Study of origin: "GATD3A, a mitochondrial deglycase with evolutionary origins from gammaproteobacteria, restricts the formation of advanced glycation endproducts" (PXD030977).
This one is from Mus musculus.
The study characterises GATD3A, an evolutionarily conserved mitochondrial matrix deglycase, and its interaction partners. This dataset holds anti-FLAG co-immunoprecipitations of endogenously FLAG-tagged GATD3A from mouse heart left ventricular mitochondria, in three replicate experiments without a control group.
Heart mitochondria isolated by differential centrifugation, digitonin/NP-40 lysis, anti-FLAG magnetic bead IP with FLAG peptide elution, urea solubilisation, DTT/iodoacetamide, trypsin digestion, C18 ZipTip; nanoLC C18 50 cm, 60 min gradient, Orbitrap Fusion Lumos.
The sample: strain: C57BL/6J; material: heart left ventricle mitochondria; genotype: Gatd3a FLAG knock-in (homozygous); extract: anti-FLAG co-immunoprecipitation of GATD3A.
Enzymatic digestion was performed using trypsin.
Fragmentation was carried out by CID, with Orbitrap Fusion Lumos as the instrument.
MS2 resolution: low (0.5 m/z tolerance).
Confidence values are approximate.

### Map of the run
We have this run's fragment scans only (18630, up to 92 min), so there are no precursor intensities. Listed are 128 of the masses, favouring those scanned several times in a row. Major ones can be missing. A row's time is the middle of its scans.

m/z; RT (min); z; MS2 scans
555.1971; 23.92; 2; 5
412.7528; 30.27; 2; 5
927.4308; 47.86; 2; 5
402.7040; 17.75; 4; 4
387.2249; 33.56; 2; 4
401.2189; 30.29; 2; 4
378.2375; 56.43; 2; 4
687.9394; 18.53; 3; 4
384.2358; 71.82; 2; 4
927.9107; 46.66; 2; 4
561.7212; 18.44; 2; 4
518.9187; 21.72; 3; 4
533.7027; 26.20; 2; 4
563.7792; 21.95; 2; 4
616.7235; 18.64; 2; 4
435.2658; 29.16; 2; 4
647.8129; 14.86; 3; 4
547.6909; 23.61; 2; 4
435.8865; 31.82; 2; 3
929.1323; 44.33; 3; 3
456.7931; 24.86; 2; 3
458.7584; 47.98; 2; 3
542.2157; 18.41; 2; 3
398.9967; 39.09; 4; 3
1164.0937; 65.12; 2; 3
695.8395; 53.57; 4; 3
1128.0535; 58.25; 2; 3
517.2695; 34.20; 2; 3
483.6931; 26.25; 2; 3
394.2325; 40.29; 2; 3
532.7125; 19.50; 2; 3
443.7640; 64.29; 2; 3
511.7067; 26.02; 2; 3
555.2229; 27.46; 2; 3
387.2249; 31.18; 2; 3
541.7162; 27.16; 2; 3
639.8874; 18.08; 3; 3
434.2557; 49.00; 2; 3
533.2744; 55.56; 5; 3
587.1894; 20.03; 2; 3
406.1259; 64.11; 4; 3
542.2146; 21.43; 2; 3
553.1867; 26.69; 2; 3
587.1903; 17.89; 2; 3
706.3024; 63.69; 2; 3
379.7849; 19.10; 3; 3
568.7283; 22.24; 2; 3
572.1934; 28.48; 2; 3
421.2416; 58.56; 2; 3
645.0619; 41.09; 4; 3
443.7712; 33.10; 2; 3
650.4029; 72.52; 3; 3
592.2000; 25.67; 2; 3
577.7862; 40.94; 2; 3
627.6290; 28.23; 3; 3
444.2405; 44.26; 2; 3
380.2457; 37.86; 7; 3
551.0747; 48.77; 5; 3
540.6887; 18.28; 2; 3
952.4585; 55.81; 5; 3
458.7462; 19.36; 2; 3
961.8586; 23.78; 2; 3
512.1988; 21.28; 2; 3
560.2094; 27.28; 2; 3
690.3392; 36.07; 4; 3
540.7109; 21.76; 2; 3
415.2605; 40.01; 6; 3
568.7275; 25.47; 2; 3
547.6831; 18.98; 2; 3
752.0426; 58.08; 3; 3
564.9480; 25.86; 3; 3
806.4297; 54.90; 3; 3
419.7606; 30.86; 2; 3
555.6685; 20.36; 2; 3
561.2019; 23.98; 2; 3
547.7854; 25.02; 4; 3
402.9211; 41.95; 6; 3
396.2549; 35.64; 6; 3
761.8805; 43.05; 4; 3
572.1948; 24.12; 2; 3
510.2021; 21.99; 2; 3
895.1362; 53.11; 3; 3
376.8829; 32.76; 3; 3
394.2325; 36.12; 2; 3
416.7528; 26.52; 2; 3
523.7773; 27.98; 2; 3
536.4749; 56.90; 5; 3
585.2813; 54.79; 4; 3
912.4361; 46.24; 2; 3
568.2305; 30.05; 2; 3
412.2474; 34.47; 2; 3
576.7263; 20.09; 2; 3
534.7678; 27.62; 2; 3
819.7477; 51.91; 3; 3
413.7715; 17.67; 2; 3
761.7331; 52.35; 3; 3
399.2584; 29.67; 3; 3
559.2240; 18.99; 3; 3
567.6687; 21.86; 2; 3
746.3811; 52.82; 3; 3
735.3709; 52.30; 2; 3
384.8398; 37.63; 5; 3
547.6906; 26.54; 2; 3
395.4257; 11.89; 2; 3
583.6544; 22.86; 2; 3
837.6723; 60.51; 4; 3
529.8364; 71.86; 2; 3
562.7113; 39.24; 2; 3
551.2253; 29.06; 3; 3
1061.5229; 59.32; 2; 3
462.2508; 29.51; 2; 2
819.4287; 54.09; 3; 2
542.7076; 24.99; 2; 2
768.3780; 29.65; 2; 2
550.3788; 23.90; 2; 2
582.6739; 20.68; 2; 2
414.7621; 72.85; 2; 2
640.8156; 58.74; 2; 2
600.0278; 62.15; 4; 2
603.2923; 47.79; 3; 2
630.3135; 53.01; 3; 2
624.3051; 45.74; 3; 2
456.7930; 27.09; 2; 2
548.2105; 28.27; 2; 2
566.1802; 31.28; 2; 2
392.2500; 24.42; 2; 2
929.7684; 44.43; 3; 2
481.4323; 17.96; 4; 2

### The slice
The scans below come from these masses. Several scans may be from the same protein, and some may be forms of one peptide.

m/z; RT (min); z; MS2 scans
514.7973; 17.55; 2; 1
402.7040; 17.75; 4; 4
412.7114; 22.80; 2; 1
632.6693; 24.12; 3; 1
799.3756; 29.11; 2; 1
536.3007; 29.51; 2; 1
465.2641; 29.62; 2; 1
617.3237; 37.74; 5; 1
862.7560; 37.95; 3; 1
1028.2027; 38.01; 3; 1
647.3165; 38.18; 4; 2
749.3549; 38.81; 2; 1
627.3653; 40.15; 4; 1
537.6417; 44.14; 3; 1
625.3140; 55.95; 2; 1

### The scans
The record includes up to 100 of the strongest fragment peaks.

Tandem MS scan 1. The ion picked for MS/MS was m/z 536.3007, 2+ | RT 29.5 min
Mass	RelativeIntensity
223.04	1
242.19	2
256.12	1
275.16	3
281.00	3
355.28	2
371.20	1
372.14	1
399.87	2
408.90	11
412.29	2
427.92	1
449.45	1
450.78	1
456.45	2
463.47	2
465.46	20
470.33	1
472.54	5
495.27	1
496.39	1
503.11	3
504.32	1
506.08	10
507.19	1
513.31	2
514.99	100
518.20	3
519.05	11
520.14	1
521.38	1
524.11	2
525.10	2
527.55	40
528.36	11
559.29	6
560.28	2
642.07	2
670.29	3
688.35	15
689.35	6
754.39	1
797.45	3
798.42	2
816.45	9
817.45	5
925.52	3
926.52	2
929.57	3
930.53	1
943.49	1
Ions assigned:
| m/z | ion |
|---|---|
| 275.16 | y3 +GAK |
| 412.29 | y4 +H |
| 559.29 | y5 +F |
| 688.35 | y6 +E |
| 816.45 | y7 +K |
| 408.90 | y7(2+) |
| 929.57 | y8 +L |
| 465.46 | y8(2+) |
| 513.31 | b4 |
| 797.45 | b6 +FH |
| 925.52 | b8 +GA |
| 670.29 | y6-18 |
| 527.55 | precursor-18(2+) |
| 560.28 | y5 iso1 |
| 689.35 | y6 iso1 |
| 817.45 | y7 iso1 |
| 926.52 | b8 iso1 |
| 930.53 | y8 iso1 |
Proposed peptide: [+43.0058]-VLKEFHGAK
Confidence in the match: good, 85%

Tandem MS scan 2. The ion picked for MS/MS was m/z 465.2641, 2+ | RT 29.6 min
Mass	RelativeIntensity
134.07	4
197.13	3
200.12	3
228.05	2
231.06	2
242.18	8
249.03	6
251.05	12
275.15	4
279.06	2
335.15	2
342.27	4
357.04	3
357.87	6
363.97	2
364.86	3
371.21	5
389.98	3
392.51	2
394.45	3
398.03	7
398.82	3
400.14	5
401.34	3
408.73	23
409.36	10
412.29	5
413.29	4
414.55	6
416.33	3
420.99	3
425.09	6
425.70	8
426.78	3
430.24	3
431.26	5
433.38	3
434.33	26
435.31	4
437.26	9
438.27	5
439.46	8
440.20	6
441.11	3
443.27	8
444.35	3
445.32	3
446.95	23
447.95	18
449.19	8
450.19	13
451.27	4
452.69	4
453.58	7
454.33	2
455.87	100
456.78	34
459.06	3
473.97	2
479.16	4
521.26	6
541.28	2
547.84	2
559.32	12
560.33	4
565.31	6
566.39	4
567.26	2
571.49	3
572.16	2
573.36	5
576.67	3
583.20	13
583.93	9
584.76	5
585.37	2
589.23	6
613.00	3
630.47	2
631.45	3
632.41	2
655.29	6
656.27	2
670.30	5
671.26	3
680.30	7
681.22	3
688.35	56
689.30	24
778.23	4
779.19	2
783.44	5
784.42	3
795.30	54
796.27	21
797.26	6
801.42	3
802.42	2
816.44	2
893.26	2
Compared with scan 1, this peptide measures about 142.07 Da lighter. The peaks in common include scan 1's y3, y4, y5, y6, y7 and y7(2+). Shifted by that mass: scan 1's b4 to 371.21 (b3 here), b6 to 655.29 (b5 here), b8 to 783.44 (b7 here).
Ions assigned:
| m/z | ion |
|---|---|
| 275.15 | y3 +GAK |
| 412.29 | y4 +H |
| 559.32 | y5 +F |
| 688.35 | y6 +E |
| 816.44 | y7 +K |
| 408.73 | y7(2+) |
| 242.18 | b2 +LK |
| 371.21 | b3 +E |
| 655.29 | b5 +FH |
| 783.44 | b7 +GA |
| 670.30 | y6-18 |
| 455.87 | precursor-18(2+) |
| 560.33 | y5 iso1 |
| 656.27 | b5 iso1 |
| 689.30 | y6 iso1 |
| 784.42 | b7 iso1 |
Proposed peptide: LKEFHGAK
Confidence in the match: firm, 99%

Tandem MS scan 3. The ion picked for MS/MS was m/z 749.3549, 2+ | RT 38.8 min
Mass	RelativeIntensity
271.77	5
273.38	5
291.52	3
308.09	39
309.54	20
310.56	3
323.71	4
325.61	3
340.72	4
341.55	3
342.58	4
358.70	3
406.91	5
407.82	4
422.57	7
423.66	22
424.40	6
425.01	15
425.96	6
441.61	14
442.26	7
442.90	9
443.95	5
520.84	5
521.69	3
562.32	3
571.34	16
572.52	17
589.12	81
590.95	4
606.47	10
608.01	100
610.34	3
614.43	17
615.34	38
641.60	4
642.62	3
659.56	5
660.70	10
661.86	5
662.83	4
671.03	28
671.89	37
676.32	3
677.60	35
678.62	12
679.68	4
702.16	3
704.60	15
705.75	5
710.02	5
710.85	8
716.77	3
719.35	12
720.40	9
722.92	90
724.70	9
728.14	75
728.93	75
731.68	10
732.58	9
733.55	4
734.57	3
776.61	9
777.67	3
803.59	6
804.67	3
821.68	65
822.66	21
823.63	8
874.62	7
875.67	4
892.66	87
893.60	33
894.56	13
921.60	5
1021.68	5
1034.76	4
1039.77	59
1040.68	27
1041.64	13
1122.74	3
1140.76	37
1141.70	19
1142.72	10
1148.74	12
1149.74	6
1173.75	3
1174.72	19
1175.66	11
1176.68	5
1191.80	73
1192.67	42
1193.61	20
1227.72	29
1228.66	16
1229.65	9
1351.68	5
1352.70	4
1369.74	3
Ions assigned:
| m/z | ion |
|---|---|
| 422.57 | y3 +DC[+57.0215]K |
| 821.68 | y7 |
| 892.66 | y8 +A |
| 1039.77 | y9 +F |
| 1140.76 | y10 +T |
| 1227.72 | y11 +S |
| 614.43 | y11(2+) |
| 671.03 | y12(2+) +L |
| 606.47 | b5 |
| 677.60 | b6 +A |
| 776.61 | b7 +V |
| 1191.80 | b11 |
| 1351.68 | b12 +C[+57.0215] |
| 704.60 | y6-18 |
| 803.59 | y7-18 |
| 1021.68 | y9-18 |
| 1122.74 | y10-18 |
| 441.61 | b4-18 |
| 442.26 | b4-17 |
| 659.56 | b6-18 |
| 1173.75 | b11-18 |
| 1174.72 | b11-17 |
| 678.62 | b6 iso1 |
| 705.75 | y6-18 iso1 |
| 777.67 | b7 iso1 |
| 822.66 | y7 iso1 |
| 893.60 | y8 iso1 |
| 1040.68 | y9 iso1 |
| 1141.70 | y10 iso1 |
| 1175.66 | b11-17 iso1 |
| 1192.67 | b11 iso1 |
| 1228.66 | y11 iso1 |
| 1352.70 | b12 iso1 |
Proposed peptide: [+43.0058]-NLSTFAVDGKDC[+57.0215]K
Confidence in the match: good, 85%

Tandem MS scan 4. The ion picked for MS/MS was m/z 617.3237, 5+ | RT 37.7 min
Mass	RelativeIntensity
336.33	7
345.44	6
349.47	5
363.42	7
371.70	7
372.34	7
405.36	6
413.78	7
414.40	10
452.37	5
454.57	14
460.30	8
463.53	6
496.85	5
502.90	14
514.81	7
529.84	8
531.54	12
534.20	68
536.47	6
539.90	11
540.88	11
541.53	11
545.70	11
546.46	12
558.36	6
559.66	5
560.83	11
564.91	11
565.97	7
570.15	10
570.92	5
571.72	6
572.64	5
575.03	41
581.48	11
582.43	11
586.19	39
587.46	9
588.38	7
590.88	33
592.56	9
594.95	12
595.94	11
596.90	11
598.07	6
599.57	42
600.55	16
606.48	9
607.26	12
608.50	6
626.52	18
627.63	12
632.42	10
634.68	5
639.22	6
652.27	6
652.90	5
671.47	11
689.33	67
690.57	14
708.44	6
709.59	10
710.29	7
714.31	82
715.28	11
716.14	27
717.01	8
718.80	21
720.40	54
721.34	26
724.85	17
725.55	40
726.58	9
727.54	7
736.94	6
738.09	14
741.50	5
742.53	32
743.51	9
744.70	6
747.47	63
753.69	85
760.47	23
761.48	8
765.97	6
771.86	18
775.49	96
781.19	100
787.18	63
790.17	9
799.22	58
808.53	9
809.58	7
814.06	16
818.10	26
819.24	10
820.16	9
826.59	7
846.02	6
Ions assigned:
| m/z | ion |
|---|---|
| 460.30 | y4 |
| 531.54 | y5 +A |
| 632.42 | y6 +T |
| 689.33 | y7 +G |
| 760.47 | y8 +A |
| 724.85 | y14(2+) |
| 720.40 | y20(3+) |
| 626.52 | b6 |
| 725.55 | b7 +V |
| 826.59 | b8 +T |
| 753.69 | b14(2+) |
| 775.49 | b21(3+) |
| 808.53 | b8-18 |
| 818.10 | b15(2+) or b23(3+) |
| 726.58 | b7 iso1 |
| 761.48 | y8 iso1 |
Proposed peptide: VIKGVEVTVGHEQEEGGKWPYAGTAEAIK
Confidence in the match: firm, 99%

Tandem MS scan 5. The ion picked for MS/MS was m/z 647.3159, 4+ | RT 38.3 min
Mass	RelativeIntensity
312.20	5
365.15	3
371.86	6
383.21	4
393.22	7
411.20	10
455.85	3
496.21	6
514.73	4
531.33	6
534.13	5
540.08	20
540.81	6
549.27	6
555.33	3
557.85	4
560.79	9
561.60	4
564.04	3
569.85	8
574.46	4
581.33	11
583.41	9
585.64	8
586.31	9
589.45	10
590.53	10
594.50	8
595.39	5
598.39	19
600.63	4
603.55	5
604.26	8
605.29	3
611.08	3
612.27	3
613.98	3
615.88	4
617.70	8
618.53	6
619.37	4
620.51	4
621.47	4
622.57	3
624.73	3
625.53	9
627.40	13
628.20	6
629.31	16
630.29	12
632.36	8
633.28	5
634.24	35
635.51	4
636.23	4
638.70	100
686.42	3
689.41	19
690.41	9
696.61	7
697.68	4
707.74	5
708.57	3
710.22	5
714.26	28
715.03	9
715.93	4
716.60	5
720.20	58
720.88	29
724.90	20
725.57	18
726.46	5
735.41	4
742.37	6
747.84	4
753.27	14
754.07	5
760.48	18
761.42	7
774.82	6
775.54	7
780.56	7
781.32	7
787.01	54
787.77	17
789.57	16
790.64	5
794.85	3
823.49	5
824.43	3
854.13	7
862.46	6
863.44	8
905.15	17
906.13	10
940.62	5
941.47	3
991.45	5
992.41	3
Compared with scan 4, the neutral mass is about 496.35 Da lighter. Recurring here: scan 4's y5, y6, y7, y8, y14(2+) and y20(3+).
Ions assigned:
| m/z | ion |
|---|---|
| 531.33 | y5 |
| 632.36 | y6 +T |
| 689.41 | y7 +G |
| 760.48 | y8 +A |
| 724.90 | y14(2+) |
| 789.57 | y15(2+) +E |
| 720.20 | y20(3+) |
| 787.01 | y22(3+) +TV |
| 598.39 | b11(2+) |
| 411.20 | b4-18 |
| 863.44 | b8-17 |
| 905.15 | b16-18(2+) |
| 569.85 | b10(2+) or y16(3+) |
| 690.41 | y7 iso1 |
| 761.42 | y8 iso1 |
Proposed peptide: EVTVGHEQEEGGKWPYAGTAEAIK
Confidence in the match: firm, 99%

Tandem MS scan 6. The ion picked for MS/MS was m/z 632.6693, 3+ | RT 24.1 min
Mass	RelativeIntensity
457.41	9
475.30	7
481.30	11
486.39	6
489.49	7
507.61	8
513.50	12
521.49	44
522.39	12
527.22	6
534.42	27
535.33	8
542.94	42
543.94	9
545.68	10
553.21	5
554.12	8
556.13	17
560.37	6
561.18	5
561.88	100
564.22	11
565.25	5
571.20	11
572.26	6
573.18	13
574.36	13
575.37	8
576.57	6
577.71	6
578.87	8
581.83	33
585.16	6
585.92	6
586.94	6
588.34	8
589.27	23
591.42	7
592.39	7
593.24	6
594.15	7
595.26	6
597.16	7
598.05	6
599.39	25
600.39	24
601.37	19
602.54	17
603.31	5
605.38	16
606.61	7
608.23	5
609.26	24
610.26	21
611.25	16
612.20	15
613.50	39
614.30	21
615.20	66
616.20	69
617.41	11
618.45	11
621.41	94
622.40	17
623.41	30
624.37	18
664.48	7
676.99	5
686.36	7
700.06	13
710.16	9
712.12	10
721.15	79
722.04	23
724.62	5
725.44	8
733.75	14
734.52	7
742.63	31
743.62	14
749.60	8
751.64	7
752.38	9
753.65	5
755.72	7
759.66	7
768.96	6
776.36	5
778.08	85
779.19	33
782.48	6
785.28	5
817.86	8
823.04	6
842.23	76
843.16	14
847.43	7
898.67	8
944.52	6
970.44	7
Ions assigned:
| m/z | ion |
|---|---|
| 776.36 | y7 |
| 970.44 | y9 +GH |
| 700.06 | y13(2+) |
| 778.08 | y15(2+) +GV |
| 842.23 | y16(2+) +K |
| 561.88 | y16(3+) |
| 725.44 | b7 |
| 817.86 | b15(2+) |
Proposed peptide: VIKGVEVTVGHEQEEGGK picked at isotope +1
Confidence in the match: firm, 99%

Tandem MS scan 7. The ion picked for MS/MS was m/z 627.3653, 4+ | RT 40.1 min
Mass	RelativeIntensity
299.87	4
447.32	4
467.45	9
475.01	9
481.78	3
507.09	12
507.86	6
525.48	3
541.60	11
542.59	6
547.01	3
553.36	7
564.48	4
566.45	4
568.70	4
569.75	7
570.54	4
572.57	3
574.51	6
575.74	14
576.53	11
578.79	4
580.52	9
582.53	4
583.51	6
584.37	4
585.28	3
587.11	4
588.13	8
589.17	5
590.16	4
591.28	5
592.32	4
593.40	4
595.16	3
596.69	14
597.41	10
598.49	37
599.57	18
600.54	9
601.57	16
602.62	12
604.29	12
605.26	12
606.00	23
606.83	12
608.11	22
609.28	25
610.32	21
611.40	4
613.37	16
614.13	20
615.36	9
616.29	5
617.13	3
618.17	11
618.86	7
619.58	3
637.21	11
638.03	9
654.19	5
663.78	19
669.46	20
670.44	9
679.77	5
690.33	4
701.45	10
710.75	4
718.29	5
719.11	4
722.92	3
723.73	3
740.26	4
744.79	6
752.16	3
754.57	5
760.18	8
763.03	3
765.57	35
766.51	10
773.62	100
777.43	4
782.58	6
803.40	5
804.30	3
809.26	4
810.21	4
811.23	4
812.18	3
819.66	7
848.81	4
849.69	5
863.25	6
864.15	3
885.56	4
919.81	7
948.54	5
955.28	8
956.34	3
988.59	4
Ions assigned:
| m/z | ion |
|---|---|
| 598.49 | y6 |
| 669.46 | y7 +A |
| 782.58 | y8 +I |
| 885.56 | y9 +C |
| 988.59 | y10 +C |
| 765.57 | y22(3+) |
| 754.57 | b6 |
| 507.09 | b14(3+) |
| 541.60 | b15(3+) +C |
| 637.21 | b18(3+) +CIA |
| 599.57 | y6 iso1 |
| 670.44 | y7 iso1 |
Proposed peptide: VLKEFHGAKKPIGLCCIAPVLAAK
Confidence in the match: firm, 99%

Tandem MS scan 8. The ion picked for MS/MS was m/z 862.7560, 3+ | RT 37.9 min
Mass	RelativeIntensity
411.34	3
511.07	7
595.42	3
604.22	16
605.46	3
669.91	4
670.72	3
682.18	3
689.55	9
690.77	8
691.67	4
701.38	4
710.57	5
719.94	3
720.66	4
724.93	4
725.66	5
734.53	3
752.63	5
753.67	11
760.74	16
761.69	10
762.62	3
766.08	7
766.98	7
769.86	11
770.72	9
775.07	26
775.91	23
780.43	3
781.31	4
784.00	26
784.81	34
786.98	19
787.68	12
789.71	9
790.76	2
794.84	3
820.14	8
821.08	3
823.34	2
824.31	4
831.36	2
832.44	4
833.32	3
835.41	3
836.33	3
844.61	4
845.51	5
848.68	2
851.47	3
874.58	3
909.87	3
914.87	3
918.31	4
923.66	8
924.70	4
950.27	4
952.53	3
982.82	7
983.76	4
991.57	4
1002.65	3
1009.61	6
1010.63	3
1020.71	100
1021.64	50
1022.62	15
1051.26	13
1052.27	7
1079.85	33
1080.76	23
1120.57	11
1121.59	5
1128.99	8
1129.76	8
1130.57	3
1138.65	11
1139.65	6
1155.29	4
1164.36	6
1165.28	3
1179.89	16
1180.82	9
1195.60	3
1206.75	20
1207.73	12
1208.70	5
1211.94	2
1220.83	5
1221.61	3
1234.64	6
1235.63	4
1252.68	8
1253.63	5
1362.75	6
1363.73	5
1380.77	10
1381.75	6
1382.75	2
Same neutral mass as scan 5, at another charge and at about the same time. Recurring here: that scan's y7, y15(2+) and y22(3+).
Ions assigned:
| m/z | ion |
|---|---|
| 689.55 | y7 |
| 923.66 | y9 +YA |
| 1020.71 | y10 +P |
| 1206.75 | y11 +W |
| 789.71 | y15(2+) |
| 1051.26 | y19(2+) |
| 1079.85 | y20(2+) +G |
| 1179.89 | y22(2+) +TV |
| 786.98 | y22(3+) |
| 820.14 | y23(3+) +V |
| 1009.61 | b9 |
| 1138.65 | b10 +E |
| 1195.60 | b11 +G |
| 1252.68 | b12 +G |
| 1380.77 | b13 +K |
| 784.00 | b14(2+) +W |
| 1002.65 | y10-18 |
| 411.34 | b4-18 |
| 991.57 | b9-18 |
| 1234.64 | b12-18 |
| 1362.75 | b13-18 |
| 775.07 | b14-18(2+) |
| 1128.99 | b21(2+) or y21(2+) |
| 924.70 | y9 iso1 |
| 1010.63 | b9 iso1 |
| 1021.64 | y10 iso1 |
| 1139.65 | b10 iso1 |
| 1207.73 | y11 iso1 |
| 1253.63 | b12 iso1 |
| 1381.75 | b13 iso1 |
Proposed peptide: EVTVGHEQEEGGKWPYAGTAEAIK
Confidence in the match: firm, 99%

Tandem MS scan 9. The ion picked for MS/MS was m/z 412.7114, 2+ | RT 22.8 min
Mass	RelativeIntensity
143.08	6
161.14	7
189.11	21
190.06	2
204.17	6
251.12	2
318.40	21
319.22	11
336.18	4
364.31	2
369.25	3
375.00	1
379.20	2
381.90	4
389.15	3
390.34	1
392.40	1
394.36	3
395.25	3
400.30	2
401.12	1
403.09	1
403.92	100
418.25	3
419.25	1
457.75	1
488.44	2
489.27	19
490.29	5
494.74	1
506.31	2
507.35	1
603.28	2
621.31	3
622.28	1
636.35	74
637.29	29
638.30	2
Ions assigned:
| m/z | ion |
|---|---|
| 204.17 | y2 +GK |
| 319.22 | y3 +D |
| 418.25 | y4 +V |
| 489.27 | y5 +A |
| 636.35 | y6 +F |
| 369.25 | y7(2+) +T |
| 189.11 | b2 +ST |
| 336.18 | b3 +F |
| 506.31 | b5 +AV |
| 621.31 | b6 +D |
| 389.15 | b4-18 |
| 161.14 | a2 |
| 403.92 | precursor-18(2+) |
| 419.25 | y4 iso1 |
| 490.29 | y5 iso1 |
| 622.28 | b6 iso1 |
| 637.29 | y6 iso1 |
Proposed peptide: STFAVDGK
Confidence in the match: firm, 99%

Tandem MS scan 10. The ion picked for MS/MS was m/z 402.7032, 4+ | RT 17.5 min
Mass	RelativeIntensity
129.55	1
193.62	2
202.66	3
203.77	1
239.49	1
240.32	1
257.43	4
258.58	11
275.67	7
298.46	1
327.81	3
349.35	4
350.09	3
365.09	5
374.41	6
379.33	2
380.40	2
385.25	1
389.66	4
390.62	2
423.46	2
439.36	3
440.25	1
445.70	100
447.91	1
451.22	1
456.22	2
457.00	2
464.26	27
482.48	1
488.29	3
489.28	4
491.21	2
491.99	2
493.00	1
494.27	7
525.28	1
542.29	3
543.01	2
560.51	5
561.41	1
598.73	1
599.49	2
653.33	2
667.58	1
Ions assigned:
| m/z | ion |
|---|---|
| 275.67 | y2 +QK |
| 464.26 | y8(2+) |
| 560.51 | b10(2+) |
| 445.70 | b12(3+) +VD |
| 257.43 | y2-18 |
| 258.58 | y2-17 |
Proposed peptide: HC[+57.0215]VKGVTEAHVDQK
Confidence in the match: firm, 99%

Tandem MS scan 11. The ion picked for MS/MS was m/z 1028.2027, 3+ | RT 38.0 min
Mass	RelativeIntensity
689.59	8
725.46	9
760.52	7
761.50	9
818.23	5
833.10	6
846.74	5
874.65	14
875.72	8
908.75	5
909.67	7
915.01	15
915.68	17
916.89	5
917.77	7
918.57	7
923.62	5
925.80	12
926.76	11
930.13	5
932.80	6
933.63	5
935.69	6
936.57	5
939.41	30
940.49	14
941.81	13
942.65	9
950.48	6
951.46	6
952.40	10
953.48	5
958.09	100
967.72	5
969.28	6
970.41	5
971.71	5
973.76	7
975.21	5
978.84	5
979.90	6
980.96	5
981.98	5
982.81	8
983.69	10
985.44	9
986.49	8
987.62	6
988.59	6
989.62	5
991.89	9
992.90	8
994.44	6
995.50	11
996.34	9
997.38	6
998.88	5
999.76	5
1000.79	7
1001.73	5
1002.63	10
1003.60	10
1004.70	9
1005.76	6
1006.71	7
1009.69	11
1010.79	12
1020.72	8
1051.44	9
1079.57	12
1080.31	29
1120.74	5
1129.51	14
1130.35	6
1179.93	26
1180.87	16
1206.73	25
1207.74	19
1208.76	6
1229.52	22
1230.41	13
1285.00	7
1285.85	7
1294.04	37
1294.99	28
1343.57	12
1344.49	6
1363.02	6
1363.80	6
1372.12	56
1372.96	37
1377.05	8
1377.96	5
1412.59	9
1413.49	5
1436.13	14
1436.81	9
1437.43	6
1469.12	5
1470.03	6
Against scan 8, the neutral mass is about 496.34 Da heavier. Shared peaks include scan 8's y9, y10, y11, y19(2+), y20(2+) and y22(2+).
Ions assigned:
| m/z | ion |
|---|---|
| 760.52 | y8 |
| 923.62 | y9 +Y |
| 1020.72 | y10 +P |
| 1206.73 | y11 +W |
| 1051.44 | y19(2+) |
| 1079.57 | y20(2+) +G |
| 1129.51 | y21(2+) +V |
| 1179.93 | y22(2+) +T |
| 1229.52 | y23(2+) +V |
| 1294.04 | y24(2+) +E |
| 1343.57 | y25(2+) +V |
| 1372.12 | y26(2+) +G |
| 915.01 | y26(3+) |
| 1436.13 | y27(2+) +K |
| 995.50 | y28(3+) +I |
| 725.46 | b7 |
| 939.41 | b18(2+) |
| 1412.59 | b27(2+) |
| 982.81 | y18(2+) or b10 |
| 1207.74 | y11 iso1 |
Proposed peptide: VIKGVEVTVGHEQEEGGKWPYAGTAEAIK
Confidence in the match: firm, 99%

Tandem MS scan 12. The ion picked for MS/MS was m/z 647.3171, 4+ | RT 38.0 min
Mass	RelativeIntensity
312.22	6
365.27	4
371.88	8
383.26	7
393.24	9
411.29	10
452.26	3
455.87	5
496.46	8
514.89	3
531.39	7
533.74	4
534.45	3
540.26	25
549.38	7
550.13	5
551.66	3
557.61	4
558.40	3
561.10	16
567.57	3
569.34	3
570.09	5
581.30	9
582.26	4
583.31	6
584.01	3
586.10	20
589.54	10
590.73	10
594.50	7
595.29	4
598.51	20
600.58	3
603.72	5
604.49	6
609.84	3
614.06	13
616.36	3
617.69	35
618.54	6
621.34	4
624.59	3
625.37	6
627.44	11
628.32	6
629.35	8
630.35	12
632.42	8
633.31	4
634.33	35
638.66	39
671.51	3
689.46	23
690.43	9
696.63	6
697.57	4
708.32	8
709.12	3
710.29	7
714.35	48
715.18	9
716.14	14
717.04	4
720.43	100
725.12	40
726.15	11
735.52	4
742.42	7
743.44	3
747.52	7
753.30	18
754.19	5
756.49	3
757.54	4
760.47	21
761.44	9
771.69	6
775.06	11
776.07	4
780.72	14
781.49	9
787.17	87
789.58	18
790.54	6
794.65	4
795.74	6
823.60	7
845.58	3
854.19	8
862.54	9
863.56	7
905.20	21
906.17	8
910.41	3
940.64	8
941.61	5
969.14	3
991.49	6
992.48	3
Same precursor as scan 5 and at about the same time. Shared peaks include that scan's y5, y6, y7, y8, y14(2+), y15(2+), y20(3+) and y22(3+).
Ions assigned:
| m/z | ion |
|---|---|
| 531.39 | y5 |
| 632.42 | y6 +T |
| 689.46 | y7 +G |
| 760.47 | y8 +A |
| 725.12 | y14(2+) |
| 789.58 | y15(2+) +E |
| 854.19 | y16(2+) +E |
| 720.43 | y20(3+) |
| 753.30 | y21(3+) +V |
| 787.17 | y22(3+) +T |
| 598.51 | b11(2+) |
| 411.29 | b4-18 |
| 617.69 | b12-18(2+) |
| 775.06 | b14-18(2+) |
| 690.43 | y7 iso1 |
| 761.44 | y8 iso1 |
Proposed peptide: EVTVGHEQEEGGKWPYAGTAEAIK
Confidence in the match: firm, 99%

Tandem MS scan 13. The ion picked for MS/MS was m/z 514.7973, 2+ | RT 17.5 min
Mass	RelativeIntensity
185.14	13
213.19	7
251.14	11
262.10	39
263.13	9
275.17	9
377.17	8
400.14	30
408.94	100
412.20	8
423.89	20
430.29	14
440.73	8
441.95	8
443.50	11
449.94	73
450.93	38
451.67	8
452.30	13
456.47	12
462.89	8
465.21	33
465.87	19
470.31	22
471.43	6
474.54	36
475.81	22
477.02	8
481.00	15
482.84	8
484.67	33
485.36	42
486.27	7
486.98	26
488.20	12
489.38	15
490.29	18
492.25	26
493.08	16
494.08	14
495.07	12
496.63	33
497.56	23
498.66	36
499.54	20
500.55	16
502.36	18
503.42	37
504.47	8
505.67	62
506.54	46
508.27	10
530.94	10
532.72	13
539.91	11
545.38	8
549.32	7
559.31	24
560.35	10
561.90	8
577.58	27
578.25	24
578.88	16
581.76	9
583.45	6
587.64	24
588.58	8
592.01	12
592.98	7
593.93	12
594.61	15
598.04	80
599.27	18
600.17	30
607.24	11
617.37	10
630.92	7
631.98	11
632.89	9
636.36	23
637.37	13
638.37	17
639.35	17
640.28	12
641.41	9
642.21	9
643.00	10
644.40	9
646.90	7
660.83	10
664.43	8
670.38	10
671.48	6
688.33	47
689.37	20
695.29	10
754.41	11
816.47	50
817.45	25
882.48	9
Compared with scan 1, this peptide measures about 43.01 Da lighter. The peaks in common include scan 1's y3, y4, y5, y6, y7, y7(2+) and y8(2+). Moved by the same mass: scan 1's b4 to 470.31, b6 to 754.41, b8 to 882.48.
Ions assigned:
| m/z | ion |
|---|---|
| 275.17 | y3 +GAK |
| 412.20 | y4 +H |
| 559.31 | y5 +F |
| 688.33 | y6 +E |
| 816.47 | y7 +K |
| 408.94 | y7(2+) |
| 465.21 | y8(2+) +L |
| 213.19 | b2 +VL |
| 470.31 | b4 +KE |
| 617.37 | b5 +F |
| 754.41 | b6 +H |
| 882.48 | b8 +GA |
| 452.30 | b4-18 |
| 185.14 | a2 |
| 505.67 | precursor-18(2+) |
| 471.43 | b4 iso1 |
| 560.35 | y5 iso1 |
| 689.37 | y6 iso1 |
| 817.45 | y7 iso1 |
Proposed peptide: VLKEFHGAK
Confidence in the match: firm, 99%

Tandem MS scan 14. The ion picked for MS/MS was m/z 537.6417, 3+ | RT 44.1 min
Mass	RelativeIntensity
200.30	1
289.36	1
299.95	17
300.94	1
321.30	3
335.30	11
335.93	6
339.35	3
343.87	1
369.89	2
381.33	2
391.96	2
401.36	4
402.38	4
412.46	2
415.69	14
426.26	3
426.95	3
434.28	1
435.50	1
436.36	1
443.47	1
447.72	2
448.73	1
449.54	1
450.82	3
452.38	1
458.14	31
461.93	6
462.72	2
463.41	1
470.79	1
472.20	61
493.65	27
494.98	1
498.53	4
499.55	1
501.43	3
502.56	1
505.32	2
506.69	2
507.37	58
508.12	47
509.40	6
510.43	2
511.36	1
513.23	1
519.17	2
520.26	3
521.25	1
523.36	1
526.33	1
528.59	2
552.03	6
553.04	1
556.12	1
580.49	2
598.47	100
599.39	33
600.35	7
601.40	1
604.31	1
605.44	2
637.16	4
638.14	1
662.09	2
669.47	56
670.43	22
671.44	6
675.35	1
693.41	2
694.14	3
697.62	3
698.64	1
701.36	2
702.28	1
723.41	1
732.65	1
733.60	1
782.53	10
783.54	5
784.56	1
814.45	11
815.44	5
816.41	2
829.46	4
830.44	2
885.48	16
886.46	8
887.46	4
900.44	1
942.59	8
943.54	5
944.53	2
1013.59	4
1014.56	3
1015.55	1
Ions assigned:
| m/z | ion |
|---|---|
| 501.43 | y5 |
| 598.47 | y6 +P |
| 299.95 | y6(2+) |
| 782.53 | y8 +IA |
| 552.03 | y10(2+) +C[+57.0215]C[+57.0215] |
| 693.41 | y13(2+) +IGL |
| 339.35 | b3 +KPI |
| 509.40 | b5 +GL |
| 829.46 | b7 +C[+57.0215]C[+57.0215] |
| 415.69 | b7(2+) |
| 1013.59 | b9 +IA |
| 507.37 | b9(2+) |
| 697.62 | b13(2+) |
| 321.30 | b3-18 |
| 335.30 | y7(2+) or b6(2+) |
| 472.20 | y9(2+) or b8(2+) |
| 669.47 | y7 or b6 |
| 942.59 | y9 or b8 |
| 510.43 | b5 iso1 |
| 599.39 | y6 iso1 |
| 783.54 | y8 iso1 |
| 830.44 | b7 iso1 |
| 1014.56 | b9 iso1 |
Proposed peptide: KPIGLC[+57.0215]C[+57.0215]IAPVLAAK
Confidence in the match: firm, 98%

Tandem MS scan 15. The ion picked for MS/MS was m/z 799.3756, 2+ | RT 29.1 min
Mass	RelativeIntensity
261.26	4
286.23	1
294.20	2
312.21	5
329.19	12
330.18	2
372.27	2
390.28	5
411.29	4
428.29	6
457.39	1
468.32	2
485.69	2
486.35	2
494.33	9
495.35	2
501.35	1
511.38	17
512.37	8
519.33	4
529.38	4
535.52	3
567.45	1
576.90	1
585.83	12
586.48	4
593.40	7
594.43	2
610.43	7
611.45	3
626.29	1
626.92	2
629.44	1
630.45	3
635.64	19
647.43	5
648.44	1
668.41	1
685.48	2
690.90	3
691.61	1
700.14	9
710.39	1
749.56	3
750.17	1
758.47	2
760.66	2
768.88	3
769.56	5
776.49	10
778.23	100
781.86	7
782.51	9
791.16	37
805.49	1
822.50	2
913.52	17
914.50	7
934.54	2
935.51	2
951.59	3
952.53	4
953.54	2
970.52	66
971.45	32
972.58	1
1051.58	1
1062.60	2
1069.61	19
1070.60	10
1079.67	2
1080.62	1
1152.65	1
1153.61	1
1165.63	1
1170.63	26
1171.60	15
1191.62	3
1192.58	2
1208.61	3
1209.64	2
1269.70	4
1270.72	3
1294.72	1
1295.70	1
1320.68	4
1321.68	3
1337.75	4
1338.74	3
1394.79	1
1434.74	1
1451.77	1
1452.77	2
Ions assigned:
| m/z | ion |
|---|---|
| 261.26 | y3 +GGK |
| 390.28 | y4 +E |
| 519.33 | y5 +E |
| 647.43 | y6 +Q |
| 776.49 | y7 +E |
| 913.52 | y8 +H |
| 970.52 | y9 +G |
| 1069.61 | y10 +V |
| 535.52 | y10(2+) |
| 1170.63 | y11 +T |
| 585.83 | y11(2+) |
| 1269.70 | y12 +V |
| 635.64 | y12(2+) |
| 700.14 | y13(2+) +E |
| 749.56 | y14(2+) +V |
| 329.19 | b3 +[+43.0058]-GVE |
| 428.29 | b4 +V |
| 529.38 | b5 +T |
| 685.48 | b7 +VG |
| 822.50 | b8 +H |
| 951.59 | b9 +E |
| 1079.67 | b10 +Q |
| 1208.61 | b11 +E |
| 1337.75 | b12 +E |
| 1451.77 | b14 +GG |
| 630.45 | y6-17 |
| 952.53 | y9-18 |
| 312.21 | b3-17 |
| 411.29 | b4-17 |
| 511.38 | b5-18 |
| 610.43 | b6-18 |
| 934.54 | b9-17 |
| 1191.62 | b11-17 |
| 1320.68 | b12-17 |
| 611.45 | b6-18 iso1 |
| 648.44 | y6 iso1 |
| 914.50 | y8 iso1 |
| 935.51 | b9-17 iso1 |
| 971.45 | y9 iso1 |
| 1070.60 | y10 iso1 |
| 1080.62 | b10 iso1 |
| 1171.60 | y11 iso1 |
| 1192.58 | b11-17 iso1 |
| 1209.64 | b11 iso1 |
| 1270.72 | y12 iso1 |
| 1321.68 | b12-17 iso1 |
| 1338.74 | b12 iso1 |
Proposed peptide: [+43.0058]-GVEVTVGHEQEEGGK
Confidence in the match: good, 85%

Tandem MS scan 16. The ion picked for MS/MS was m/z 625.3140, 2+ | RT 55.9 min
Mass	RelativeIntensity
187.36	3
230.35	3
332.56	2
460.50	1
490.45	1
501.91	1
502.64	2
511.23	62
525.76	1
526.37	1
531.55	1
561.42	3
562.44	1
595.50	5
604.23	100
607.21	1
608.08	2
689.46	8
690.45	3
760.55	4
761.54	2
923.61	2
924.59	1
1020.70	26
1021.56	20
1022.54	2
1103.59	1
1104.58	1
Compared with scan 8, the neutral mass is about 1336.63 Da lighter. Shared peaks include scan 8's y7, y9 and y10. Shifted by that mass, divided by the ion's charge: that scan's y22(2+) to 511.23 (y10(2+) here).
Ions assigned:
| m/z | ion |
|---|---|
| 460.50 | y4 |
| 689.46 | y7 +GTA |
| 760.55 | y8 +A |
| 923.61 | y9 +Y |
| 1020.70 | y10 +P |
| 511.23 | y10(2+) |
| 230.35 | b1 +[+43.0058]-W |
| 561.42 | b4 +PYA |
| 562.44 | b4 iso1 |
| 690.45 | y7 iso1 |
| 761.54 | y8 iso1 |
| 924.59 | y9 iso1 |
| 1021.56 | y10 iso1 |
Proposed peptide: [+43.0058]-WPYAGTAEAIK
Confidence in the match: good, 90%

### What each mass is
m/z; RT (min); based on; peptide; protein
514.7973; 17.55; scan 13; VLKEFHGAK; Gatd3
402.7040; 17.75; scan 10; HC[+57.0215]VKGVTEAHVDQK; Gatd3
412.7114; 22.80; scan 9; STFAVDGK; Gatd3
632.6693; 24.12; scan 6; VIKGVEVTVGHEQEEGGK picked at isotope +1; Gatd3
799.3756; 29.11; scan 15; [+43.0058]-GVEVTVGHEQEEGGK; Gatd3
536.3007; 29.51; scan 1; [+43.0058]-VLKEFHGAK; Gatd3
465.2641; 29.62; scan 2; LKEFHGAK; Gatd3
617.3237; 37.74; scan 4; VIKGVEVTVGHEQEEGGKWPYAGTAEAIK; Gatd3
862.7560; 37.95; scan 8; EVTVGHEQEEGGKWPYAGTAEAIK; Gatd3
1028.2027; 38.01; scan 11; VIKGVEVTVGHEQEEGGKWPYAGTAEAIK; Gatd3
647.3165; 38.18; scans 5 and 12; EVTVGHEQEEGGKWPYAGTAEAIK; Gatd3
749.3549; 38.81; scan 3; [+43.0058]-NLSTFAVDGKDC[+57.0215]K; Gatd3
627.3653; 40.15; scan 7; VLKEFHGAKKPIGLCCIAPVLAAK; Gatd3
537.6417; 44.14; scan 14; KPIGLC[+57.0215]C[+57.0215]IAPVLAAK; Gatd3
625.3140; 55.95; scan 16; [+43.0058]-WPYAGTAEAIK; Gatd3

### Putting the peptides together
- Scans 1, 2, 3, 4, 5, 6, 7, 8, 9, 10, 11, 12, 13, 14, 15 and 16: 12 peptides of Glutamine amidotransferase-like class 1 domain-containing protein 3, mitochondrial (Gatd3, Q9D172). These scans cover residues 140-152, 160-212 and 218-231 of its 266 residues.